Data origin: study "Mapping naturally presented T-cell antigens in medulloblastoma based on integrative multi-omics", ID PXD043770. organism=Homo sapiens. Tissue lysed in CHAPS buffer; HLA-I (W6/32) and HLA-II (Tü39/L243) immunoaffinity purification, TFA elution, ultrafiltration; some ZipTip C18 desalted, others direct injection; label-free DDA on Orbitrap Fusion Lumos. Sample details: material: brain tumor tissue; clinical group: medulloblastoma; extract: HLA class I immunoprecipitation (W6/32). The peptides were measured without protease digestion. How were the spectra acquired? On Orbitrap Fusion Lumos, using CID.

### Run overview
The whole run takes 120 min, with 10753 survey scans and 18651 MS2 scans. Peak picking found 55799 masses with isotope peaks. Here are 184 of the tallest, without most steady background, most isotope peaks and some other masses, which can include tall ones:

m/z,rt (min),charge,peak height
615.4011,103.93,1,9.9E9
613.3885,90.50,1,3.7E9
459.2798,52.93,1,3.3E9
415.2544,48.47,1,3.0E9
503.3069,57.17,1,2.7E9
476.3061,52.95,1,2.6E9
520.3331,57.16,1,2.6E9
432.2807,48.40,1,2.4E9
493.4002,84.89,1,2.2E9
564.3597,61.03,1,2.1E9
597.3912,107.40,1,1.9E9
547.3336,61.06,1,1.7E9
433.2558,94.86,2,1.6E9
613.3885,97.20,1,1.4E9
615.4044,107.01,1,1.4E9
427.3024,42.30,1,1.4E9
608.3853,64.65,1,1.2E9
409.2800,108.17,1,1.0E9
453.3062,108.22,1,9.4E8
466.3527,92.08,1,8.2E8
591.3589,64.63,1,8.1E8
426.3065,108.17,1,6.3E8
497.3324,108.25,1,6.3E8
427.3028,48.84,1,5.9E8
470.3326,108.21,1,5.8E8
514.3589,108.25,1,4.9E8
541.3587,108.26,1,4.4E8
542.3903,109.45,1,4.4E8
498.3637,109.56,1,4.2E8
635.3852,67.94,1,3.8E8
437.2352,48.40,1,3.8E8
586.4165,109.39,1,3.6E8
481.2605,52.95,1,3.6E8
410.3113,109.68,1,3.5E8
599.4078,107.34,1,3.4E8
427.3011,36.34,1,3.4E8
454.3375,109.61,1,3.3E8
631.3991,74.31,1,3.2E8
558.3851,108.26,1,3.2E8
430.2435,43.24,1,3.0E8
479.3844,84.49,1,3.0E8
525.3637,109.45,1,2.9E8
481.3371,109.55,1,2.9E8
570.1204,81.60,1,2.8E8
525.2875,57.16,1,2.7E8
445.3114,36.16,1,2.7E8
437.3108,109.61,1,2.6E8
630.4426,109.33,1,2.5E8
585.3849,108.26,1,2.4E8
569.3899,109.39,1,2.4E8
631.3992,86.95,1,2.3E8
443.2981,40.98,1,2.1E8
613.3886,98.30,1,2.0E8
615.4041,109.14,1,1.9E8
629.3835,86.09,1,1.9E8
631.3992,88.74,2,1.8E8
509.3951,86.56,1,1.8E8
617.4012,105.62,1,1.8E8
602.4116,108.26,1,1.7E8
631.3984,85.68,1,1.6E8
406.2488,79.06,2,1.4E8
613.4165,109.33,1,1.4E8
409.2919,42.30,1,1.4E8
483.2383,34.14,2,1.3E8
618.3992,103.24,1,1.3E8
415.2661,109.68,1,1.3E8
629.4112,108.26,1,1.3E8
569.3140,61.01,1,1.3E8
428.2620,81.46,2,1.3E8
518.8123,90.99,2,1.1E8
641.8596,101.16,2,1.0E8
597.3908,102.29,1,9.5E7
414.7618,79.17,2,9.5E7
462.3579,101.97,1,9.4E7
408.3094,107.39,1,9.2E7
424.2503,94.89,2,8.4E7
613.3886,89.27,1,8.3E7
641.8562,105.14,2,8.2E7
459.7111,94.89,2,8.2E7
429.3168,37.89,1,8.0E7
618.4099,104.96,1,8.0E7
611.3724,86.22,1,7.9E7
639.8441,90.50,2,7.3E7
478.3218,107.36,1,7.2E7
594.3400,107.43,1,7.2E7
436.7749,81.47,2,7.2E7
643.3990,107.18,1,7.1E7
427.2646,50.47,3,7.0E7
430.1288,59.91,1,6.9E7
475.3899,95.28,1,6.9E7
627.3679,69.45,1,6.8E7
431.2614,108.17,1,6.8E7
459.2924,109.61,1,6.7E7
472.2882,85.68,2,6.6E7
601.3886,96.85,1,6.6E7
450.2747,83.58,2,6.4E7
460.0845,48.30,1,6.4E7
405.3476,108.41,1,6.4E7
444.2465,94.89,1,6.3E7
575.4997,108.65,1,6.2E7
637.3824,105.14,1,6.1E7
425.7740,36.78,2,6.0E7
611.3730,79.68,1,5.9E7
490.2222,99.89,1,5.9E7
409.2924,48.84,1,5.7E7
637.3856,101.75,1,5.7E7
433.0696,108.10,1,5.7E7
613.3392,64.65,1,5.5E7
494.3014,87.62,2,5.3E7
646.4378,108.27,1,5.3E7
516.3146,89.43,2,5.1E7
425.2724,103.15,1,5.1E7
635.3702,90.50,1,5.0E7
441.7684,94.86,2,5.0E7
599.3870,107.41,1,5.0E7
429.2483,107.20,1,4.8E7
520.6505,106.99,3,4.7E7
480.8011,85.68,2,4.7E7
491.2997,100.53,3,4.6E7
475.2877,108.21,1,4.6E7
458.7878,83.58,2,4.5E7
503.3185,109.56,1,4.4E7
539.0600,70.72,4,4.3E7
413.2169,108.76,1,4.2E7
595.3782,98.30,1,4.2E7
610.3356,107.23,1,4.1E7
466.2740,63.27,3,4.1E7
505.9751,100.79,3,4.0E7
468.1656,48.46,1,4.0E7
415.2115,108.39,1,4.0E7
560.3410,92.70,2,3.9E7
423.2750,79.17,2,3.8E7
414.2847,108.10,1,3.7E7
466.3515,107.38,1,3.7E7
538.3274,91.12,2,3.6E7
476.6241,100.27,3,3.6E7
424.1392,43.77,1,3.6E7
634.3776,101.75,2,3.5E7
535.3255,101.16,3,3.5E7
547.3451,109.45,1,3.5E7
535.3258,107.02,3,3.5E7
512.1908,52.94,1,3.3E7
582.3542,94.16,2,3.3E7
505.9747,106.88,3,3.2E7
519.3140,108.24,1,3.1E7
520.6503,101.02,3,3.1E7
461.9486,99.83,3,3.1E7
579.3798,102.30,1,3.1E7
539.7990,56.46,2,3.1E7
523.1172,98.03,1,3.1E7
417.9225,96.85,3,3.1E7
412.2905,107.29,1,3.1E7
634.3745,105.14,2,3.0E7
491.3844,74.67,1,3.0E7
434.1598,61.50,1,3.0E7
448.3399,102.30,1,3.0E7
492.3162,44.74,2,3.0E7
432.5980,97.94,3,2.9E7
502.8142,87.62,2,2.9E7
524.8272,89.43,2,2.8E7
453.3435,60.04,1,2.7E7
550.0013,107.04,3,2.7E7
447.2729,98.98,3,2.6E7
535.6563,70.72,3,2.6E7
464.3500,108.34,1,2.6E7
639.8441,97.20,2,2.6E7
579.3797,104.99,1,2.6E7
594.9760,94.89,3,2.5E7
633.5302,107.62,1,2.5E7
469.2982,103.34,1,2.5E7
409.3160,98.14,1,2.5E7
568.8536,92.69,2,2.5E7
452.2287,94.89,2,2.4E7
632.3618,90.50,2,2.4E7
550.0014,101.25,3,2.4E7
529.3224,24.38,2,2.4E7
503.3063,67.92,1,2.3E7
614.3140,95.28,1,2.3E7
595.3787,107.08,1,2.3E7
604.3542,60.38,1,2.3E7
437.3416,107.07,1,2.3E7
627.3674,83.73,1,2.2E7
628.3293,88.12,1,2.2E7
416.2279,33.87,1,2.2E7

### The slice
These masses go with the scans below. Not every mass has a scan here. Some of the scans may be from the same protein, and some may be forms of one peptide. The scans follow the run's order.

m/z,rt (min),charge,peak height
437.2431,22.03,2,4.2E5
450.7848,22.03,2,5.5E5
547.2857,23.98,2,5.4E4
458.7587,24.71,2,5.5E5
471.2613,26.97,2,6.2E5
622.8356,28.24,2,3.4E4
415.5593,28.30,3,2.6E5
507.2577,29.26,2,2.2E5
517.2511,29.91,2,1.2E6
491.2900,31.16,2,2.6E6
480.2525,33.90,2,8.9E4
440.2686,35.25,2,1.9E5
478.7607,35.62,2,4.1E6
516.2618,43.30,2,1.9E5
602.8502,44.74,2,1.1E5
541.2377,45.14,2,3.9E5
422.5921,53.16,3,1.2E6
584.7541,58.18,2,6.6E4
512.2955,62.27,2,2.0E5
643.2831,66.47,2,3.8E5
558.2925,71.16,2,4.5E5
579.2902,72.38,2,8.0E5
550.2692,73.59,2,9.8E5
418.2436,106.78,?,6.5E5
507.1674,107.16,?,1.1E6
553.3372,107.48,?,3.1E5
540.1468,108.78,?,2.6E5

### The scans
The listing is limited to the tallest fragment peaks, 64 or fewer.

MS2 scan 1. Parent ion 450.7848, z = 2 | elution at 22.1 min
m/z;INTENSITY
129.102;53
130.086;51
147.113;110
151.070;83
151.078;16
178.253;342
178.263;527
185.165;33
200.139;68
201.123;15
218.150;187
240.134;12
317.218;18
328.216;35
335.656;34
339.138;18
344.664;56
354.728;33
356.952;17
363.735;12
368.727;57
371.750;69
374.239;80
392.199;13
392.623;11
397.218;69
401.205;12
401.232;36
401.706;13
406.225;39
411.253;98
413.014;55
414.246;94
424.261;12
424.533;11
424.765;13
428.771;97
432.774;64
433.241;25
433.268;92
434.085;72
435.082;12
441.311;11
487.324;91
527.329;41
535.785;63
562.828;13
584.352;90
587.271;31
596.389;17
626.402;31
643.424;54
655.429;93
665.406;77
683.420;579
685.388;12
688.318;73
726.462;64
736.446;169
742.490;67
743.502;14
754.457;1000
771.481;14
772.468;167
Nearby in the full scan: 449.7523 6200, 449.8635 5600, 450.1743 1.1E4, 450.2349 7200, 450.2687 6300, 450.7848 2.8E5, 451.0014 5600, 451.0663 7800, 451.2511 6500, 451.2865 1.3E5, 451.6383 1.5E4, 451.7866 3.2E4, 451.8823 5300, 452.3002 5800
Proposed peptide: GTVRIGVAK (prob. 0.99)
Source protein: Multiple PDZ domain protein (MPDZ, O75970)
Labelled peaks:
147.113: y1
218.150: y2
317.218: y3
374.239: y4
487.324: y5
643.424: y6
742.490: y7
371.750: y7^2
414.246: b4
527.329: b5
584.352: b6
683.420: b7
754.457: b8
129.102: y1-H2O
130.086: y1-NH3
200.139: y2-H2O
201.123: y2-NH3
626.402: y6-NH3
240.134: b3-H2O
397.218: b4-NH3
665.406: b7-H2O
736.446: b8-H2O
368.727: b8-H2O^2
655.429: a7
726.462: a8

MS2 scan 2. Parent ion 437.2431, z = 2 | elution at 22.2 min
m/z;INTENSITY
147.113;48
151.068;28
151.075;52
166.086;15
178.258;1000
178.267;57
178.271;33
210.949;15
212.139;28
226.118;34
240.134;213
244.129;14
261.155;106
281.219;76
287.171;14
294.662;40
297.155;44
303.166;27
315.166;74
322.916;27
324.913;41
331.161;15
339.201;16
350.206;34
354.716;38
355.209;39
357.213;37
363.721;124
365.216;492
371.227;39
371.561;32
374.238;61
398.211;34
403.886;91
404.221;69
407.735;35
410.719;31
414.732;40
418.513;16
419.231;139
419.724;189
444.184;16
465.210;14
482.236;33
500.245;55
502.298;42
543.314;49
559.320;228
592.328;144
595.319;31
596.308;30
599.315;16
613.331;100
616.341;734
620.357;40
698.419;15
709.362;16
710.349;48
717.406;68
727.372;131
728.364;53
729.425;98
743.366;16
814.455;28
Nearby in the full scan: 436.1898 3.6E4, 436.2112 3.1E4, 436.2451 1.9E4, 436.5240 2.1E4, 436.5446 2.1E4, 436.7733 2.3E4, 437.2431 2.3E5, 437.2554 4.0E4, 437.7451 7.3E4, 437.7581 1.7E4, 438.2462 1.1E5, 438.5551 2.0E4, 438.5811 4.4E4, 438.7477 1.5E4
Proposed peptide: GSLGGQINK (prob. 0.99)
Source protein: DNA-dependent protein kinase catalytic subunit (PRKDC, P78527)
Labelled peaks:
147.113: y1
261.155: y2
374.238: y3
502.298: y4
559.320: y5
616.341: y6
729.425: y7
365.216: y7^2
315.166: b4
500.245: b6
613.331: b7
727.372: b8
244.129: y2-NH3
357.213: y3-NH3
599.315: y6-NH3
240.134: b3-H2O
297.155: b4-H2O
482.236: b6-H2O
595.319: b7-H2O
596.308: b7-NH3
709.362: b8-H2O
710.349: b8-NH3
287.171: a4

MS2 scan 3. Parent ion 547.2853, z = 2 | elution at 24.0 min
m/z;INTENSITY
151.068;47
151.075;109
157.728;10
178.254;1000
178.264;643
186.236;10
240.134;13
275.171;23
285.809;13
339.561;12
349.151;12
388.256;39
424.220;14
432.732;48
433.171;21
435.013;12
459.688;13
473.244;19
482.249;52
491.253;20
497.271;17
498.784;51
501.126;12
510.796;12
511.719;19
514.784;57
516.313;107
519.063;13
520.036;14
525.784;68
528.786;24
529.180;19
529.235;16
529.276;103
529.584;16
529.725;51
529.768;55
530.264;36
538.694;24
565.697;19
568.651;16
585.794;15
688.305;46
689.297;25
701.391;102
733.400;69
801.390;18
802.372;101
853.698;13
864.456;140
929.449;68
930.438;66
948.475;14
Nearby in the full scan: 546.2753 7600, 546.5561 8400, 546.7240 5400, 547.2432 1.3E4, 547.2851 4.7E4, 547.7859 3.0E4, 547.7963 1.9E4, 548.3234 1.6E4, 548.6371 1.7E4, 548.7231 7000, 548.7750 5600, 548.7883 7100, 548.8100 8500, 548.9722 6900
Proposed peptide: QTYGQQLQK (prob. 0.99)
Source protein: Interferon-induced GTP-binding protein Mx1 (MX1, P20591)
Labelled peaks:
275.171: y2
388.256: y3
516.313: y4
701.391: y6
864.456: y7
432.732: y7^2
424.220: y7-NH3^2
948.475: y8-NH3
433.171: b4-NH3
688.305: b6-H2O
801.390: b7-H2O
802.372: b7-NH3
929.449: b8-H2O
930.438: b8-NH3
349.151: int. YGQ

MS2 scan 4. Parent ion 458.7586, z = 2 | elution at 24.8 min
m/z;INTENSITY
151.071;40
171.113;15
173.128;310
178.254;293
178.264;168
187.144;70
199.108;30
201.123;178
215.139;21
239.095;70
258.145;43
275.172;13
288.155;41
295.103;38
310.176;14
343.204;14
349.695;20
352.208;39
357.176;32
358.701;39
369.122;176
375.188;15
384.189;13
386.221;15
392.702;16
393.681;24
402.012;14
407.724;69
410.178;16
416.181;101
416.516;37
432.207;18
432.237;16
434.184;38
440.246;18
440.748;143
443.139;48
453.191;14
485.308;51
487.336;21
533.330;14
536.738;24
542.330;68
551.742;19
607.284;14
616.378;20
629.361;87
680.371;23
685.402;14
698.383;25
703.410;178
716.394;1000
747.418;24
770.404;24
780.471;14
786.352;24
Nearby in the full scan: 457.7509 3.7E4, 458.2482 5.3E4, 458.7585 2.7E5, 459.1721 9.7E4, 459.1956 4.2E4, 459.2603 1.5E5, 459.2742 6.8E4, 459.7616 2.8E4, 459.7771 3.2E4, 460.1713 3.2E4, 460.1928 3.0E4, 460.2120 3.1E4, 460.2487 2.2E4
Proposed peptide: SISSGPIQK (prob. 0.99)
Source protein: Harmonin (USH1C, Q9Y6N9)
Labelled peaks:
275.172: y2
485.308: y4
542.330: y5
629.361: y6
716.394: y7
358.701: y7^2
201.123: b2
288.155: b3
375.188: b4
432.207: b5
770.404: b8
258.145: y2-NH3
698.383: y7-H2O
349.695: y7-H2O^2
357.176: b4-H2O
173.128: a2

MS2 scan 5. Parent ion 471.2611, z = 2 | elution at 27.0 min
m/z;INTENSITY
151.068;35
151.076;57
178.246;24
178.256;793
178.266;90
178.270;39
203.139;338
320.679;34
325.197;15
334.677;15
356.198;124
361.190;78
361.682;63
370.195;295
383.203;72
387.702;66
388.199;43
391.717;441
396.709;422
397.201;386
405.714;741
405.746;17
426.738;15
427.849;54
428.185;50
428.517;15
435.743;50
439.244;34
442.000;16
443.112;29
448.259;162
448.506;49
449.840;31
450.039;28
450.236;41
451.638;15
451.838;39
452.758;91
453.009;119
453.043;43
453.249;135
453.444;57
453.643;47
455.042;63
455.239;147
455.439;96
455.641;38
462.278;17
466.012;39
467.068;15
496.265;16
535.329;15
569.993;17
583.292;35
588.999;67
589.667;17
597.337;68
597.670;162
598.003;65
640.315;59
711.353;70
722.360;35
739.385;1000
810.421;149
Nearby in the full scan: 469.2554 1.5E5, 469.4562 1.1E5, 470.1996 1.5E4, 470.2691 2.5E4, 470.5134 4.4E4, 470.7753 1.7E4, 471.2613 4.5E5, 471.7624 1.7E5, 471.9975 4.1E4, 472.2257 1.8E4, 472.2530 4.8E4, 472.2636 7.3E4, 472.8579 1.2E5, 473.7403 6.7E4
Proposed peptide: APRNGSGVAL (prob. 0.99)
Source protein: Endonuclease/exonuclease/phosphatase family domain-containing protein 1 (EEPD1, Q7L9B9)
Labelled peaks:
203.139: y2
435.743: y9^2
325.197: b3
439.244: b4
496.265: b5
583.292: b6
640.315: b7
739.385: b8
370.195: b8^2
810.421: b9
405.714: b9^2
426.738: y9-H2O^2
722.360: b8-NH3
361.190: b8-H2O^2
361.682: b8-NH3^2
396.709: b9-H2O^2
397.201: b9-NH3^2

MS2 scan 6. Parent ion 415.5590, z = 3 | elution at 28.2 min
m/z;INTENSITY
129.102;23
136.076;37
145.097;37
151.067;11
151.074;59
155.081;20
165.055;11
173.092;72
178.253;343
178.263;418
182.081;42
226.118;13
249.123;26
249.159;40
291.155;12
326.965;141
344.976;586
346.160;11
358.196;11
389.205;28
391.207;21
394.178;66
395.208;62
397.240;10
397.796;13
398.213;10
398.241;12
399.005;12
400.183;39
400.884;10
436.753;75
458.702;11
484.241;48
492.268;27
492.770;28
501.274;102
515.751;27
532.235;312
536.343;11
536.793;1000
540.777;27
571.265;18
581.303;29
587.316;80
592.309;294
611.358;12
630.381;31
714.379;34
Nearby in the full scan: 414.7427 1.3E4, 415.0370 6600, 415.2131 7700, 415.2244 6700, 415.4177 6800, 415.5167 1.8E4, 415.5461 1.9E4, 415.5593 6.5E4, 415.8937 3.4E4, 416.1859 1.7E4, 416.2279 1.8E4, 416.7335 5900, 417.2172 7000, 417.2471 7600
Proposed peptide: ATAEAQHIIYK (prob. 0.99)
Source protein: Ethanolamine-phosphate phospho-lyase (ETNPPL, Q8TBG4)
Labelled peaks:
536.343: y4
436.753: y7^2
501.274: y8^2
536.793: y9^2
358.196: y9^3
587.316: y10^2
173.092: b2
129.102: y1-H2O
492.268: y8-H2O^2
155.081: b2-H2O
226.118: b3-H2O
346.160: b7-H2O^2
540.777: b10-H2O^2
145.097: a2
400.183: int. AEAQ
136.076: imm. Y
492.770: y8-H2O^2 isotope

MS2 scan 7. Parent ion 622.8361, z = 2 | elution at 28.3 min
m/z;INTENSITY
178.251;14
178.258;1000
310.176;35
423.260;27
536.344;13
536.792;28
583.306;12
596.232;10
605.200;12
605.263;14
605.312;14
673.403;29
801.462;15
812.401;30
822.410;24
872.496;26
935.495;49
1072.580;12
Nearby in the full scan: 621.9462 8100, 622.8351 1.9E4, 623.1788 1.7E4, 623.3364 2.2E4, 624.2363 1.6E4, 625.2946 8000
Proposed peptide: ATAEAQHIIYK (prob. 0.99)
Source protein: Ethanolamine-phosphate phospho-lyase (ETNPPL, Q8TBG4)
Labelled peaks:
310.176: y2
423.260: y3
536.344: y4
673.403: y5
801.462: y6
872.496: y7
1072.580: y9
536.792: y9^2
822.410: b8
935.495: b9

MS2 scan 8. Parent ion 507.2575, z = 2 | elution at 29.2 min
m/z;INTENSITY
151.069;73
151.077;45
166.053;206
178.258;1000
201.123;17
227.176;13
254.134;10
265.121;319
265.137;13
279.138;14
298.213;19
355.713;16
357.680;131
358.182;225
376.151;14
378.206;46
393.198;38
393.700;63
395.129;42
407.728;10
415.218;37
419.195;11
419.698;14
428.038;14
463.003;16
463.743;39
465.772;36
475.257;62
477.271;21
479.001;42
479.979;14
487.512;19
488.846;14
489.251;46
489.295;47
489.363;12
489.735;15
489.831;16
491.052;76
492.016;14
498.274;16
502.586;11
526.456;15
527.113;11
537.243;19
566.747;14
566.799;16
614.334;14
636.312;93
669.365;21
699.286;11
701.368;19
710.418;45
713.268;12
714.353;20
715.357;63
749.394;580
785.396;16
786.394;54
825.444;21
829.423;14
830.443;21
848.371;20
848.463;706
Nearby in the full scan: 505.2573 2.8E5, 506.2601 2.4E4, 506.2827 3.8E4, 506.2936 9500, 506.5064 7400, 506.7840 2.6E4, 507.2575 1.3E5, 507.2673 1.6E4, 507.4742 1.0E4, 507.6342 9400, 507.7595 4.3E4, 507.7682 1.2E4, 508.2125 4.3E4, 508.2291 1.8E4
Proposed peptide: SPQSHVLVM(+15.99) (prob. 0.99)
Source protein: Sodium/potassium-transporting ATPase subunit alpha-2 (ATP1A2, P50993)
Labelled peaks:
166.053: y1
265.121: y2
378.206: y3
477.271: y4
614.334: y5
701.368: y6
829.423: y7
415.218: y7^2
463.743: y8^2
537.243: b5
636.312: b6
749.394: b7
848.463: b8
201.123: y2-CH4SO
475.257: precursor-CH4SO^2

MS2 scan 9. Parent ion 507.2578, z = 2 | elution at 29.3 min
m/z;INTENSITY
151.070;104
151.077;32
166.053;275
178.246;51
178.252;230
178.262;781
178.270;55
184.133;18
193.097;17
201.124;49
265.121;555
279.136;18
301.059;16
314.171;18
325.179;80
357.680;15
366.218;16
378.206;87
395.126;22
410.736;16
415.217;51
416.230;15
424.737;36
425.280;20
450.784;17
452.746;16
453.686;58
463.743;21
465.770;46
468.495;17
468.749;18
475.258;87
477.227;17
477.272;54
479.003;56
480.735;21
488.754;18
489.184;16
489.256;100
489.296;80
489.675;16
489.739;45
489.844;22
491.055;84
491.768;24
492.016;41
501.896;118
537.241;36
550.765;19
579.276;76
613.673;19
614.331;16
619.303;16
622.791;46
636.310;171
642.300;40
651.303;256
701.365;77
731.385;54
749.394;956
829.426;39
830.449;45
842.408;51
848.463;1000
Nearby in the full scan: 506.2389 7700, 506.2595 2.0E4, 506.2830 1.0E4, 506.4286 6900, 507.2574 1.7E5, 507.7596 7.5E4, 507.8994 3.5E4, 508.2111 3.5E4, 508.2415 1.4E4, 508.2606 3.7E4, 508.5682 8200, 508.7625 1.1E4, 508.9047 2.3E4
The same precursor as scan 8 and at about the same time. The peaks in common include that scan's y2, y3, y4, y5, y6, y7, y7^2 and y8^2.
Proposed peptide: SPQSHVLVM(+15.99) (prob. 0.99)
Source protein: Sodium/potassium-transporting ATPase subunit alpha-2 (ATP1A2, P50993)
Labelled peaks:
166.053: y1
265.121: y2
378.206: y3
477.272: y4
614.331: y5
701.365: y6
829.426: y7
415.217: y7^2
463.743: y8^2
537.241: b5
636.310: b6
749.394: b7
848.463: b8
424.737: b8^2
201.124: y2-CH4SO
731.385: b7-H2O
830.449: b8-H2O
475.258: precursor-CH4SO^2

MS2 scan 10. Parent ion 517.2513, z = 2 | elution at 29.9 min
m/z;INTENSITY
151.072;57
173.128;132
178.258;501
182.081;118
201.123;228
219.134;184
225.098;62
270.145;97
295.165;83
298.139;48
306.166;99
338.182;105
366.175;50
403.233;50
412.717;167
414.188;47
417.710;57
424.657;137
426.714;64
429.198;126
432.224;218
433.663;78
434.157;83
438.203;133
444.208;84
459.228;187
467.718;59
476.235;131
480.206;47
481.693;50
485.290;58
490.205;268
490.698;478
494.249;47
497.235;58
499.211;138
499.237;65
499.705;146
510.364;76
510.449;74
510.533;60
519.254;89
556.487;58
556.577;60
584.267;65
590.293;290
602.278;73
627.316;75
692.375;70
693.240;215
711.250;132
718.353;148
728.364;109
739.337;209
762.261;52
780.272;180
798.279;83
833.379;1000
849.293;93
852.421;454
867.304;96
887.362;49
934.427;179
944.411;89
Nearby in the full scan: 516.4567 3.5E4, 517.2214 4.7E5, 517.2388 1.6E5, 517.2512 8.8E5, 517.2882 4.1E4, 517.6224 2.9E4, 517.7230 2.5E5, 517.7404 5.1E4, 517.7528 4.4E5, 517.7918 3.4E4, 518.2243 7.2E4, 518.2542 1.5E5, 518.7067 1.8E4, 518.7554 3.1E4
Proposed peptide: VSQETGHLY (prob. 0.95)
Source protein: Contactin-3 (CNTN3, Q9P232)
Labelled peaks:
182.081: y1
295.165: y2
432.224: y3
590.293: y5
934.427: y8
467.718: y8^2
444.208: b4
602.278: b6
739.337: b7
852.421: b8
426.714: b8^2
298.139: b3-NH3
584.267: b6-H2O
417.710: b8-H2O^2

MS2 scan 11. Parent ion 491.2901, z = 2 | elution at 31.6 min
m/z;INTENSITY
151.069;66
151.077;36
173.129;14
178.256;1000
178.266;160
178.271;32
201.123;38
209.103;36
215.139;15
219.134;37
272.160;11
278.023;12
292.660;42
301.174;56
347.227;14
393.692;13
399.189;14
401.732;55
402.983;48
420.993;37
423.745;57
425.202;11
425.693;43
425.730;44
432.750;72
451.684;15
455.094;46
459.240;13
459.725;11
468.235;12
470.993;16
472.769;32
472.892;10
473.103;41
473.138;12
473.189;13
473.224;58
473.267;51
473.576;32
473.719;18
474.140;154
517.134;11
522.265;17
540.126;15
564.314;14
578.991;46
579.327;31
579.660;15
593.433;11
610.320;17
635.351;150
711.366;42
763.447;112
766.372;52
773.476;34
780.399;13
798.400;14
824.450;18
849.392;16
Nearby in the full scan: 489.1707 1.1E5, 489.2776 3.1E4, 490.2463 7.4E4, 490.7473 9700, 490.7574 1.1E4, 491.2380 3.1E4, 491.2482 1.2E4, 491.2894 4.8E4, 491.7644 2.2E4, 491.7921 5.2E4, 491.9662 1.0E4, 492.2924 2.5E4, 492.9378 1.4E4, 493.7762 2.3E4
Proposed peptide: HAAELIKTV (prob. 0.75)
Source protein: Programmed cell death 6-interacting protein (PDCD6IP, Q8WUM4), if the peptide is right
Labelled peaks:
219.134: y2
347.227: y3
773.476: y7
209.103: b2
522.265: b5
635.351: b6
763.447: b7
432.750: b8^2
201.123: y2-H2O
423.745: b8-H2O^2

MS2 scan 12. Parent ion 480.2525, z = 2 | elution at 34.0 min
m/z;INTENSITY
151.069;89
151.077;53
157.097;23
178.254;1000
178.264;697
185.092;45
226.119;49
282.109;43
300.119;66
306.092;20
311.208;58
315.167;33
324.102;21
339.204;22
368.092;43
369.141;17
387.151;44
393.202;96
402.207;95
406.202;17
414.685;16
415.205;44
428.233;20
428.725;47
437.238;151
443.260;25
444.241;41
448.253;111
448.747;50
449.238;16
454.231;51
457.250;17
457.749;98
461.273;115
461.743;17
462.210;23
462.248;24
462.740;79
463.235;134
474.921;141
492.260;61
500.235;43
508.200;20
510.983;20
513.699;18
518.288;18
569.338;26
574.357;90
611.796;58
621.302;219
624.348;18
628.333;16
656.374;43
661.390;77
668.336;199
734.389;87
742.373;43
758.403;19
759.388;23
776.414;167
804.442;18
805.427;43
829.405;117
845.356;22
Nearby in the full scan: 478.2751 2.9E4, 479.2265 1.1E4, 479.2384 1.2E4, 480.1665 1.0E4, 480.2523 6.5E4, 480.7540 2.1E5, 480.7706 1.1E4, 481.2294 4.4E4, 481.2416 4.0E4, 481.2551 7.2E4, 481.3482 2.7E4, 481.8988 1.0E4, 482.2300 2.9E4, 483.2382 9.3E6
Proposed peptide: GPAIERM(+15.99)GL (prob. 0.90)
Source protein: Heterogeneous nuclear ribonucleoprotein M (HNRNPM, P52272)
Labelled peaks:
492.260: y4
621.302: y5
734.389: y6
805.427: y7
226.119: b3
339.204: b4
624.348: b6
311.208: a4
448.253: precursor-CH4SO^2
Probably mixed in: SPDSLKNSL, 2+, precursor 480.75. Ions: b2 185.092, b3 300.119, b4 387.151, y4 461.273, b5 500.235, y5 574.357, b6 628.333, y6 661.390, b7 742.373, y7 776.414, b8 829.405

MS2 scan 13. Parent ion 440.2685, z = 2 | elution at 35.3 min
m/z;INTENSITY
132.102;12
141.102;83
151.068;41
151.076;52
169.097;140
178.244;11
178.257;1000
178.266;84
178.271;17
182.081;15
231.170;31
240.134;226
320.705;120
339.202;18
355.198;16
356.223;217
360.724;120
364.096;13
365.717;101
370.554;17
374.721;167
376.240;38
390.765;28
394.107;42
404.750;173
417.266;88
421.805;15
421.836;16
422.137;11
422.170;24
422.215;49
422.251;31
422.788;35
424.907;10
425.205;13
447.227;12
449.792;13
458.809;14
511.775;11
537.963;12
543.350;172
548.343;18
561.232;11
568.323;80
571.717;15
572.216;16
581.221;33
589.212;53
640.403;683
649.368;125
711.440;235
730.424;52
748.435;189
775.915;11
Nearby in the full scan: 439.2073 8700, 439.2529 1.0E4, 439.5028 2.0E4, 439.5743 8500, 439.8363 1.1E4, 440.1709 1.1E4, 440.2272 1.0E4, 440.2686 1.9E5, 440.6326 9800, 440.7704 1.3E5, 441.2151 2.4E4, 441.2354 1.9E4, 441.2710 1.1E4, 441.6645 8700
Proposed peptide: APAPPSKVI (prob. 0.99)
Source protein: Wings apart-like protein homolog (WAPL, Q7Z5K2)
Labelled peaks:
132.102: y1
231.170: y2
543.350: y5
640.403: y6
320.705: y6^2
711.440: y7
356.223: y7^2
404.750: y8^2
169.097: b2
240.134: b3
649.368: b7
748.435: b8
374.721: b8^2
730.424: b8-H2O
365.717: b8-H2O^2
141.102: a2

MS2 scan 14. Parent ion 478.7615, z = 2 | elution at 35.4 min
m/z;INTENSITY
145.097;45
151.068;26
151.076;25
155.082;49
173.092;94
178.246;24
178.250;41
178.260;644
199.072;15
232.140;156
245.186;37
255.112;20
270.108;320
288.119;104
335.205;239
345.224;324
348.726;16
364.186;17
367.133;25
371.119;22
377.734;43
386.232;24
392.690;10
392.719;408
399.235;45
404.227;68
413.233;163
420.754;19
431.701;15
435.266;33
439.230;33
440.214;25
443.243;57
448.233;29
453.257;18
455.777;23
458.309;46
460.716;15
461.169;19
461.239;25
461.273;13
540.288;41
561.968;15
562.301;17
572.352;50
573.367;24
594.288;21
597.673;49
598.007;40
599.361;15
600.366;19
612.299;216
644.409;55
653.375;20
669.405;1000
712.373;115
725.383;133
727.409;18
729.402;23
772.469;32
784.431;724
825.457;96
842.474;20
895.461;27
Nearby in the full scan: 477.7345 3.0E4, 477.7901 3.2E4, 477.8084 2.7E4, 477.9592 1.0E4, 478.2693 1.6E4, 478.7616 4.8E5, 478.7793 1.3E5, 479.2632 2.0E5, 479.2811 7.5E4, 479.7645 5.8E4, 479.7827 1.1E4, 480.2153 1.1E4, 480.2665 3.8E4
Proposed peptide: ATDPNILGR (prob. 0.99)
Source protein: DNA-dependent protein kinase catalytic subunit (PRKDC, P78527)
Labelled peaks:
232.140: y2
345.224: y3
458.309: y4
572.352: y5
669.405: y6
335.205: y6^2
784.431: y7
392.719: y7^2
443.243: y8^2
173.092: b2
288.119: b3
612.299: b6
725.383: b7
155.082: b2-H2O
270.108: b3-H2O
594.288: b6-H2O
145.097: a2
440.214: int. DPNI

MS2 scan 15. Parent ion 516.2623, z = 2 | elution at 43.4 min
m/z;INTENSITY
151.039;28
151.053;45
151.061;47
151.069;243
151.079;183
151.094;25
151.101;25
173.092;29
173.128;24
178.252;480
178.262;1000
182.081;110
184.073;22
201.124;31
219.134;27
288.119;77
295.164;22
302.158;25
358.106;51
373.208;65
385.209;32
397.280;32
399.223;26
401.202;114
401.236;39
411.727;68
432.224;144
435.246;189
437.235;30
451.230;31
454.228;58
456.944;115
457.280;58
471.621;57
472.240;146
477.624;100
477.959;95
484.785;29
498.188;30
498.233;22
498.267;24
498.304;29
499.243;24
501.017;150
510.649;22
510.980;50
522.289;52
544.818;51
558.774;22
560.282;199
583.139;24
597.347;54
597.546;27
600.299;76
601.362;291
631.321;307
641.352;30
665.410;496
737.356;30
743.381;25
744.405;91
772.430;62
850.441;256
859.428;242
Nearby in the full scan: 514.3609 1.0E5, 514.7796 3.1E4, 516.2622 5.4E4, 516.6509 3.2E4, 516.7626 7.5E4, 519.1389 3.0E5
Proposed peptide: ATDLAQHLY (prob. 0.99)
Source protein: Coiled-coil domain-containing protein 141 (CCDC141, Q6ZP82)
Labelled peaks:
182.081: y1
295.164: y2
432.224: y3
560.282: y4
631.321: y5
744.405: y6
859.428: y7
173.092: b2
288.119: b3
401.202: b4
472.240: b5
600.299: b6
737.356: b7
850.441: b8
454.228: b5-H2O
373.208: a4

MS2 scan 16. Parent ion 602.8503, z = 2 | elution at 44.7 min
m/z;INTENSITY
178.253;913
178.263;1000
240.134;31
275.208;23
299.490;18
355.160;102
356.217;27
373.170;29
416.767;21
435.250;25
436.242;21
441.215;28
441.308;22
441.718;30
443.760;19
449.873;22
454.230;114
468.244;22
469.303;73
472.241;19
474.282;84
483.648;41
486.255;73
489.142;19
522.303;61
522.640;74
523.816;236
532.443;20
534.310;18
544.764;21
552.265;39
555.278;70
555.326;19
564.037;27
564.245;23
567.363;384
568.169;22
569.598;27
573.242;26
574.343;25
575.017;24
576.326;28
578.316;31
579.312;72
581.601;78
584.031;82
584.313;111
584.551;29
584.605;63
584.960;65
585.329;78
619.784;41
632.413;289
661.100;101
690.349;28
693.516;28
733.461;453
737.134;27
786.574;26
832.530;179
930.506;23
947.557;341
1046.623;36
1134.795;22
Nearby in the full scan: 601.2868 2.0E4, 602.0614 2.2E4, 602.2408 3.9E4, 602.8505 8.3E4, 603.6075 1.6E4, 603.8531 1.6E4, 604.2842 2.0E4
Proposed peptide: GTVDVTPFIKK (prob. 0.99)
Source protein: Protein O-GlcNAcase (OGA, O60502)
Labelled peaks:
275.208: y2
632.413: y5
733.461: y6
832.530: y7
416.767: y7^2
947.557: y8
474.282: y8^2
1046.623: y9
523.816: y9^2
574.343: y10^2
373.170: b4
472.241: b5
240.134: b3-H2O
355.160: b4-H2O
454.230: b5-H2O
555.278: b6-H2O

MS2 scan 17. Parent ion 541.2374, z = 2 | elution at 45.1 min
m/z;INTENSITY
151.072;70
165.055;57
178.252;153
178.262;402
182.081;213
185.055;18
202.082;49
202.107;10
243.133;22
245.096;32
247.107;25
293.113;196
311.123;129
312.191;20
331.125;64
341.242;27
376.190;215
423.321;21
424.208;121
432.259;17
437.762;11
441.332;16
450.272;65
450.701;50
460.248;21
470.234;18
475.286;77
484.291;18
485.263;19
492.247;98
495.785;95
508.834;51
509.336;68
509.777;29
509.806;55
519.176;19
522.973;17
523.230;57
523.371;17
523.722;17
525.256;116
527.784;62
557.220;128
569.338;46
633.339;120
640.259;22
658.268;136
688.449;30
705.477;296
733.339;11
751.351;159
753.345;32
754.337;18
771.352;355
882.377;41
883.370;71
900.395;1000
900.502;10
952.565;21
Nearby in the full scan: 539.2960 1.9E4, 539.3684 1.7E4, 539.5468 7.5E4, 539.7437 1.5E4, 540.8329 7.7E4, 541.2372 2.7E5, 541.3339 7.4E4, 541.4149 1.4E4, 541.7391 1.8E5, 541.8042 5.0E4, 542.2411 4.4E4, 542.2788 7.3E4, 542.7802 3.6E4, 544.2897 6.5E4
Proposed peptide: NSEPETLEY (prob. 0.99)
Source protein: Diacylglycerol kinase delta (DGKD, Q16760)
Labelled peaks:
182.081: y1
311.123: y2
424.208: y3
525.256: y4
751.351: y6
202.082: b2
331.125: b3
557.220: b5
658.268: b6
771.352: b7
900.395: b8
293.113: y2-H2O
733.339: y6-H2O
185.055: b2-NH3
640.259: b6-H2O
753.345: b7-H2O
882.377: b8-H2O
883.370: b8-NH3
243.133: int. LE

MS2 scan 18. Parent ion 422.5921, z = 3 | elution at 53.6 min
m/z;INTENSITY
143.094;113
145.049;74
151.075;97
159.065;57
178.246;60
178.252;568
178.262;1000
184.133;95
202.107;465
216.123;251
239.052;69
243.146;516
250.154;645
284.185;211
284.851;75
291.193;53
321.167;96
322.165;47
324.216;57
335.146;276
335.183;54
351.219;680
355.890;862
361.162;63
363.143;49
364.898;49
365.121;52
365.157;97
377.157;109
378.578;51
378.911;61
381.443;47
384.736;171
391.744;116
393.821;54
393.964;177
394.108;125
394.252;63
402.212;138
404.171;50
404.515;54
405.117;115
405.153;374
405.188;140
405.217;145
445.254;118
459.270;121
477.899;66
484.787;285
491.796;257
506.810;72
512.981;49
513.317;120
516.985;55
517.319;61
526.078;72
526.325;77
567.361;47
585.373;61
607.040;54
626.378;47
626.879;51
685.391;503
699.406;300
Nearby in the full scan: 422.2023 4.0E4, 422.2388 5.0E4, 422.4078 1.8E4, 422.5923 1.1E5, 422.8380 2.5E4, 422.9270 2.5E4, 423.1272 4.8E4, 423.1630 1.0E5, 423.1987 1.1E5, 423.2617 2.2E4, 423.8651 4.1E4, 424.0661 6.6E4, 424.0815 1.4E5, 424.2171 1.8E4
Proposed peptide: none found

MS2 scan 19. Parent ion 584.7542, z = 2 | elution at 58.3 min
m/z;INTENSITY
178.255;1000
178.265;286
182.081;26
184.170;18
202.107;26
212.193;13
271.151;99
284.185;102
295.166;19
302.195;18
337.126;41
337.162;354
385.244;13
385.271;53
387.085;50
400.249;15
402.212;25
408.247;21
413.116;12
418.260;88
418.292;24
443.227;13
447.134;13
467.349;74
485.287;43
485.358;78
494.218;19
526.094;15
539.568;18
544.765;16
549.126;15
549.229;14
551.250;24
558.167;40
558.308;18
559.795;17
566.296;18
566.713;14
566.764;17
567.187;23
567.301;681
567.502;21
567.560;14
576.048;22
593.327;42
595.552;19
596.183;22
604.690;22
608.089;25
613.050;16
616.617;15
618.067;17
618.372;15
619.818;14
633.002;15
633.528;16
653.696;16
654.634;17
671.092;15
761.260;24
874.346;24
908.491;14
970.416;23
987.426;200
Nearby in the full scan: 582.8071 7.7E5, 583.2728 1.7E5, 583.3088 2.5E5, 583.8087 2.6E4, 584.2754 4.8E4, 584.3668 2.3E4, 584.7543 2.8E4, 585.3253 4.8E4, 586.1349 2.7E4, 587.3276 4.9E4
Proposed peptide: DTDDEGQLLY (prob. 0.90)
Source protein: Potassium voltage-gated channel subfamily B member 1 (KCNB1, Q14721)
Labelled peaks:
182.081: y1
295.166: y2
408.247: y3
593.327: y5
447.134: b4
761.260: b7
874.346: b8
987.426: b9
558.167: b5-H2O
970.416: b9-NH3

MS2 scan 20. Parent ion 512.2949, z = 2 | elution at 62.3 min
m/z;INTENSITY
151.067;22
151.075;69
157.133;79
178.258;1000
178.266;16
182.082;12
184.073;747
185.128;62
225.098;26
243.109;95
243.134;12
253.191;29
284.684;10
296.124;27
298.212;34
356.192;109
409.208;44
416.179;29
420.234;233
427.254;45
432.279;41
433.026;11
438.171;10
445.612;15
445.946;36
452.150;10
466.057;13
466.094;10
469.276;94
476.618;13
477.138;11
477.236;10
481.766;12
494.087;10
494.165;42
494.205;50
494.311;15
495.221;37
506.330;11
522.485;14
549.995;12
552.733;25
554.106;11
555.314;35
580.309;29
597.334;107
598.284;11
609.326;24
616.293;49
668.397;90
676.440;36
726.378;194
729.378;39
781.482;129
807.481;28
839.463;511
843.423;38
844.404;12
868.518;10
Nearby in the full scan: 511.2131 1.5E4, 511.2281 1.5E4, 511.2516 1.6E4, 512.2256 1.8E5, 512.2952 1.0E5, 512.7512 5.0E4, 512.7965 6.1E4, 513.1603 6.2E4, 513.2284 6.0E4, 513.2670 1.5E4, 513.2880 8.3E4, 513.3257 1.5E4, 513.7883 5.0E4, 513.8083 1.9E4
Proposed peptide: AILEQILSH (prob. 0.99)
Source protein: RUN domain-containing protein 3A (RUNDC3A, Q59EK9) (or a close relative)
Labelled peaks:
243.109: y2
356.192: y3
469.276: y4
597.334: y5
726.378: y6
839.463: y7
420.234: y7^2
185.128: b2
298.212: b3
427.254: b4
555.314: b5
668.397: b6
781.482: b7
868.518: b8
225.098: y2-H2O
580.309: y5-NH3
157.133: a2
243.134: int. LE
Probably mixed in: NSDVSLLNY, 2+, precursor 512.75. Ions: y1 182.082, y2 296.124, y3 409.208, b4 416.179, y5 609.326, b6 616.293, b7 729.378, b8 843.423

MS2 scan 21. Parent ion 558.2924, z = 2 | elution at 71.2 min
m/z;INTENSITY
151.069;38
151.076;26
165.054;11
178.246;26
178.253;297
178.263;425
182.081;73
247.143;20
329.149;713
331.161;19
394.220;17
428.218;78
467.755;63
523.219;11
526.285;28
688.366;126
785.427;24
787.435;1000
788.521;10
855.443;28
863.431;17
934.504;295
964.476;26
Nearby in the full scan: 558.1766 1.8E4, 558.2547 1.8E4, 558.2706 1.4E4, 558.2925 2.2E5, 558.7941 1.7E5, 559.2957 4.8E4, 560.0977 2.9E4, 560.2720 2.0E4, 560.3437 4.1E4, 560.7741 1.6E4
Proposed peptide: KSDPFLVFY (prob. 0.99)
Source protein: Copine-8 (CPNE8, Q86YQ8) (or a close relative)
Labelled peaks:
182.081: y1
329.149: y2
785.427: y6
331.161: b3
428.218: b4
688.366: b6
787.435: b7
394.220: b7^2
934.504: b8
467.755: b8^2
247.143: int. VF

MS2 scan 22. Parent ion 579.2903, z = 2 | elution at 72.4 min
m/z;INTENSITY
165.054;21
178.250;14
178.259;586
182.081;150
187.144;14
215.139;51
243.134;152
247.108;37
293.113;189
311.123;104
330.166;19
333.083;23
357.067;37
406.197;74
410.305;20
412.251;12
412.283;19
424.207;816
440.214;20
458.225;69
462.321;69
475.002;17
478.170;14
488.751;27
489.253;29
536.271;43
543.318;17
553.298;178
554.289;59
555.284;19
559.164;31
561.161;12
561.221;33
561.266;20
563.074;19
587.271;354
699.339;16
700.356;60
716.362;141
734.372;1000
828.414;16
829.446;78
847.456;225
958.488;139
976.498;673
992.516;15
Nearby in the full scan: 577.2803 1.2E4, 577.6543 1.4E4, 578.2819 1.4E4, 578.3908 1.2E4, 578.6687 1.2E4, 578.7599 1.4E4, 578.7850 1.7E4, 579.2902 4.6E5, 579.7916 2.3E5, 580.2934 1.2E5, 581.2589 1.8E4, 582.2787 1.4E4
Proposed peptide: TIDQLYLEY (prob. 0.99)
Source protein: Alpha-actinin-1 (ACTN1, P12814)
Labelled peaks:
182.081: y1
311.123: y2
424.207: y3
587.271: y4
700.356: y5
828.414: y6
215.139: b2
330.166: b3
458.225: b4
734.372: b6
847.456: b7
976.498: b8
293.113: y2-H2O
406.197: y3-H2O
440.214: b4-H2O
553.298: b5-H2O
716.362: b6-H2O
829.446: b7-H2O
958.488: b8-H2O
187.144: a2
243.134: int. LE

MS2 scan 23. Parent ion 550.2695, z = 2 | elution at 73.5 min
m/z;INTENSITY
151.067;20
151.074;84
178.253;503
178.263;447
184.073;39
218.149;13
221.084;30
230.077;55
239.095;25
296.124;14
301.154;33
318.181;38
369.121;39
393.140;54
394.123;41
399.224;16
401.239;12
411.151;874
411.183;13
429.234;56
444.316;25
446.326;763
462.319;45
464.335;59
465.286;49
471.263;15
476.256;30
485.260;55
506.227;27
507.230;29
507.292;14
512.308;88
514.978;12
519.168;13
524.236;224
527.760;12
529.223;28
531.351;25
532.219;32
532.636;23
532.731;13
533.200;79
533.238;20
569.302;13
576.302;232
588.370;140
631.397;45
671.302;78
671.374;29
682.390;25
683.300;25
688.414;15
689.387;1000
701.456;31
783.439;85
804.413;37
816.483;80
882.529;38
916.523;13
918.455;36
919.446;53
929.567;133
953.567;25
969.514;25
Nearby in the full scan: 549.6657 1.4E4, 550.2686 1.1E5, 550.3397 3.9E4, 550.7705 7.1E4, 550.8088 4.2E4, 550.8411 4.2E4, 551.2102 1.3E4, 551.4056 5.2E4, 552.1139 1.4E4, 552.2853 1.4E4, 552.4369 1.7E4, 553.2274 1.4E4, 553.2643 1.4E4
Proposed peptide: ISDLFIDNY (prob. 0.99)
Source protein: UPF0524 protein C3orf70 (C3orf70, A6NLC5)
Labelled peaks:
296.124: y2
411.151: y3
524.236: y4
671.302: y5
429.234: b4
576.302: b5
689.387: b6
804.413: b7
918.455: b8
393.140: y3-H2O
394.123: y3-NH3
506.227: y4-H2O
671.374: b6-H2O
401.239: a4
230.077: int. DN
Probably mixed in: AVLDLGSLLAK, 2+, precursor 550.34. Ions: y2 218.149, b4 399.224, y4 444.316, b5 512.308, y5 531.351, y6 588.370, y7 701.456, y8 816.483, b9 882.529, y9 929.567, b10 953.567

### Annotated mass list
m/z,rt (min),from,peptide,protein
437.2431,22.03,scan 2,GSLGGQINK,PRKDC
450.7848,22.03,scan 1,GTVRIGVAK,MPDZ
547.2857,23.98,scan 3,QTYGQQLQK,MX1
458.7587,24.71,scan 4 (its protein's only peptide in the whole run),SISSGPIQK,USH1C (rests on one peptide)
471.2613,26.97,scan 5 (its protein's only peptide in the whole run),APRNGSGVAL,EEPD1 (rests on one peptide)
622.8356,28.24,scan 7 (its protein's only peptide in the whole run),ATAEAQHIIYK,ETNPPL (rests on one peptide)
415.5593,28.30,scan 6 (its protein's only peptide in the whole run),ATAEAQHIIYK,ETNPPL (rests on one peptide)
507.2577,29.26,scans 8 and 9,SPQSHVLVM(+15.99),ATP1A2
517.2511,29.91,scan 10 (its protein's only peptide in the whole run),VSQETGHLY,CNTN3 (rests on one peptide)
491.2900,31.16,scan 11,HAAELIKTV (uncertain),"PDCD6IP, if the peptide is right"
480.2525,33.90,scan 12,GPAIERM(+15.99)GL,HNRNPM
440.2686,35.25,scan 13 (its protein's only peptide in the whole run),APAPPSKVI,WAPL (rests on one peptide)
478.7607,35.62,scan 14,ATDPNILGR,PRKDC
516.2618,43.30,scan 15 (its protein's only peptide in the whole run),ATDLAQHLY,CCDC141 (rests on one peptide)
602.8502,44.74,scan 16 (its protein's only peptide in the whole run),GTVDVTPFIKK,OGA (rests on one peptide)
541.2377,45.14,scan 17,NSEPETLEY,DGKD
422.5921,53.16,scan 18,unknown,-
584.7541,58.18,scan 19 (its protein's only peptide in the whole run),DTDDEGQLLY,KCNB1 (rests on one peptide)
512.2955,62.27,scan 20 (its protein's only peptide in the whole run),AILEQILSH,RUNDC3A (or a close relative) (rests on one peptide)
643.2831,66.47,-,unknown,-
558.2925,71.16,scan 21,KSDPFLVFY,CPNE8 (or a close relative)
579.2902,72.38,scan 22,TIDQLYLEY,ACTN1
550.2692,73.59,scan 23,ISDLFIDNY,C3orf70
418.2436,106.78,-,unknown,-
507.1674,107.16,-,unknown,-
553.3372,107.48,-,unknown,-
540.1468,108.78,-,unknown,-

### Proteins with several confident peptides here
- Scans 2 and 14: 2 peptides of DNA-dependent protein kinase catalytic subunit (PRKDC, P78527). These scans cover residues 860-868 and 4111-4119 of its 4128 residues.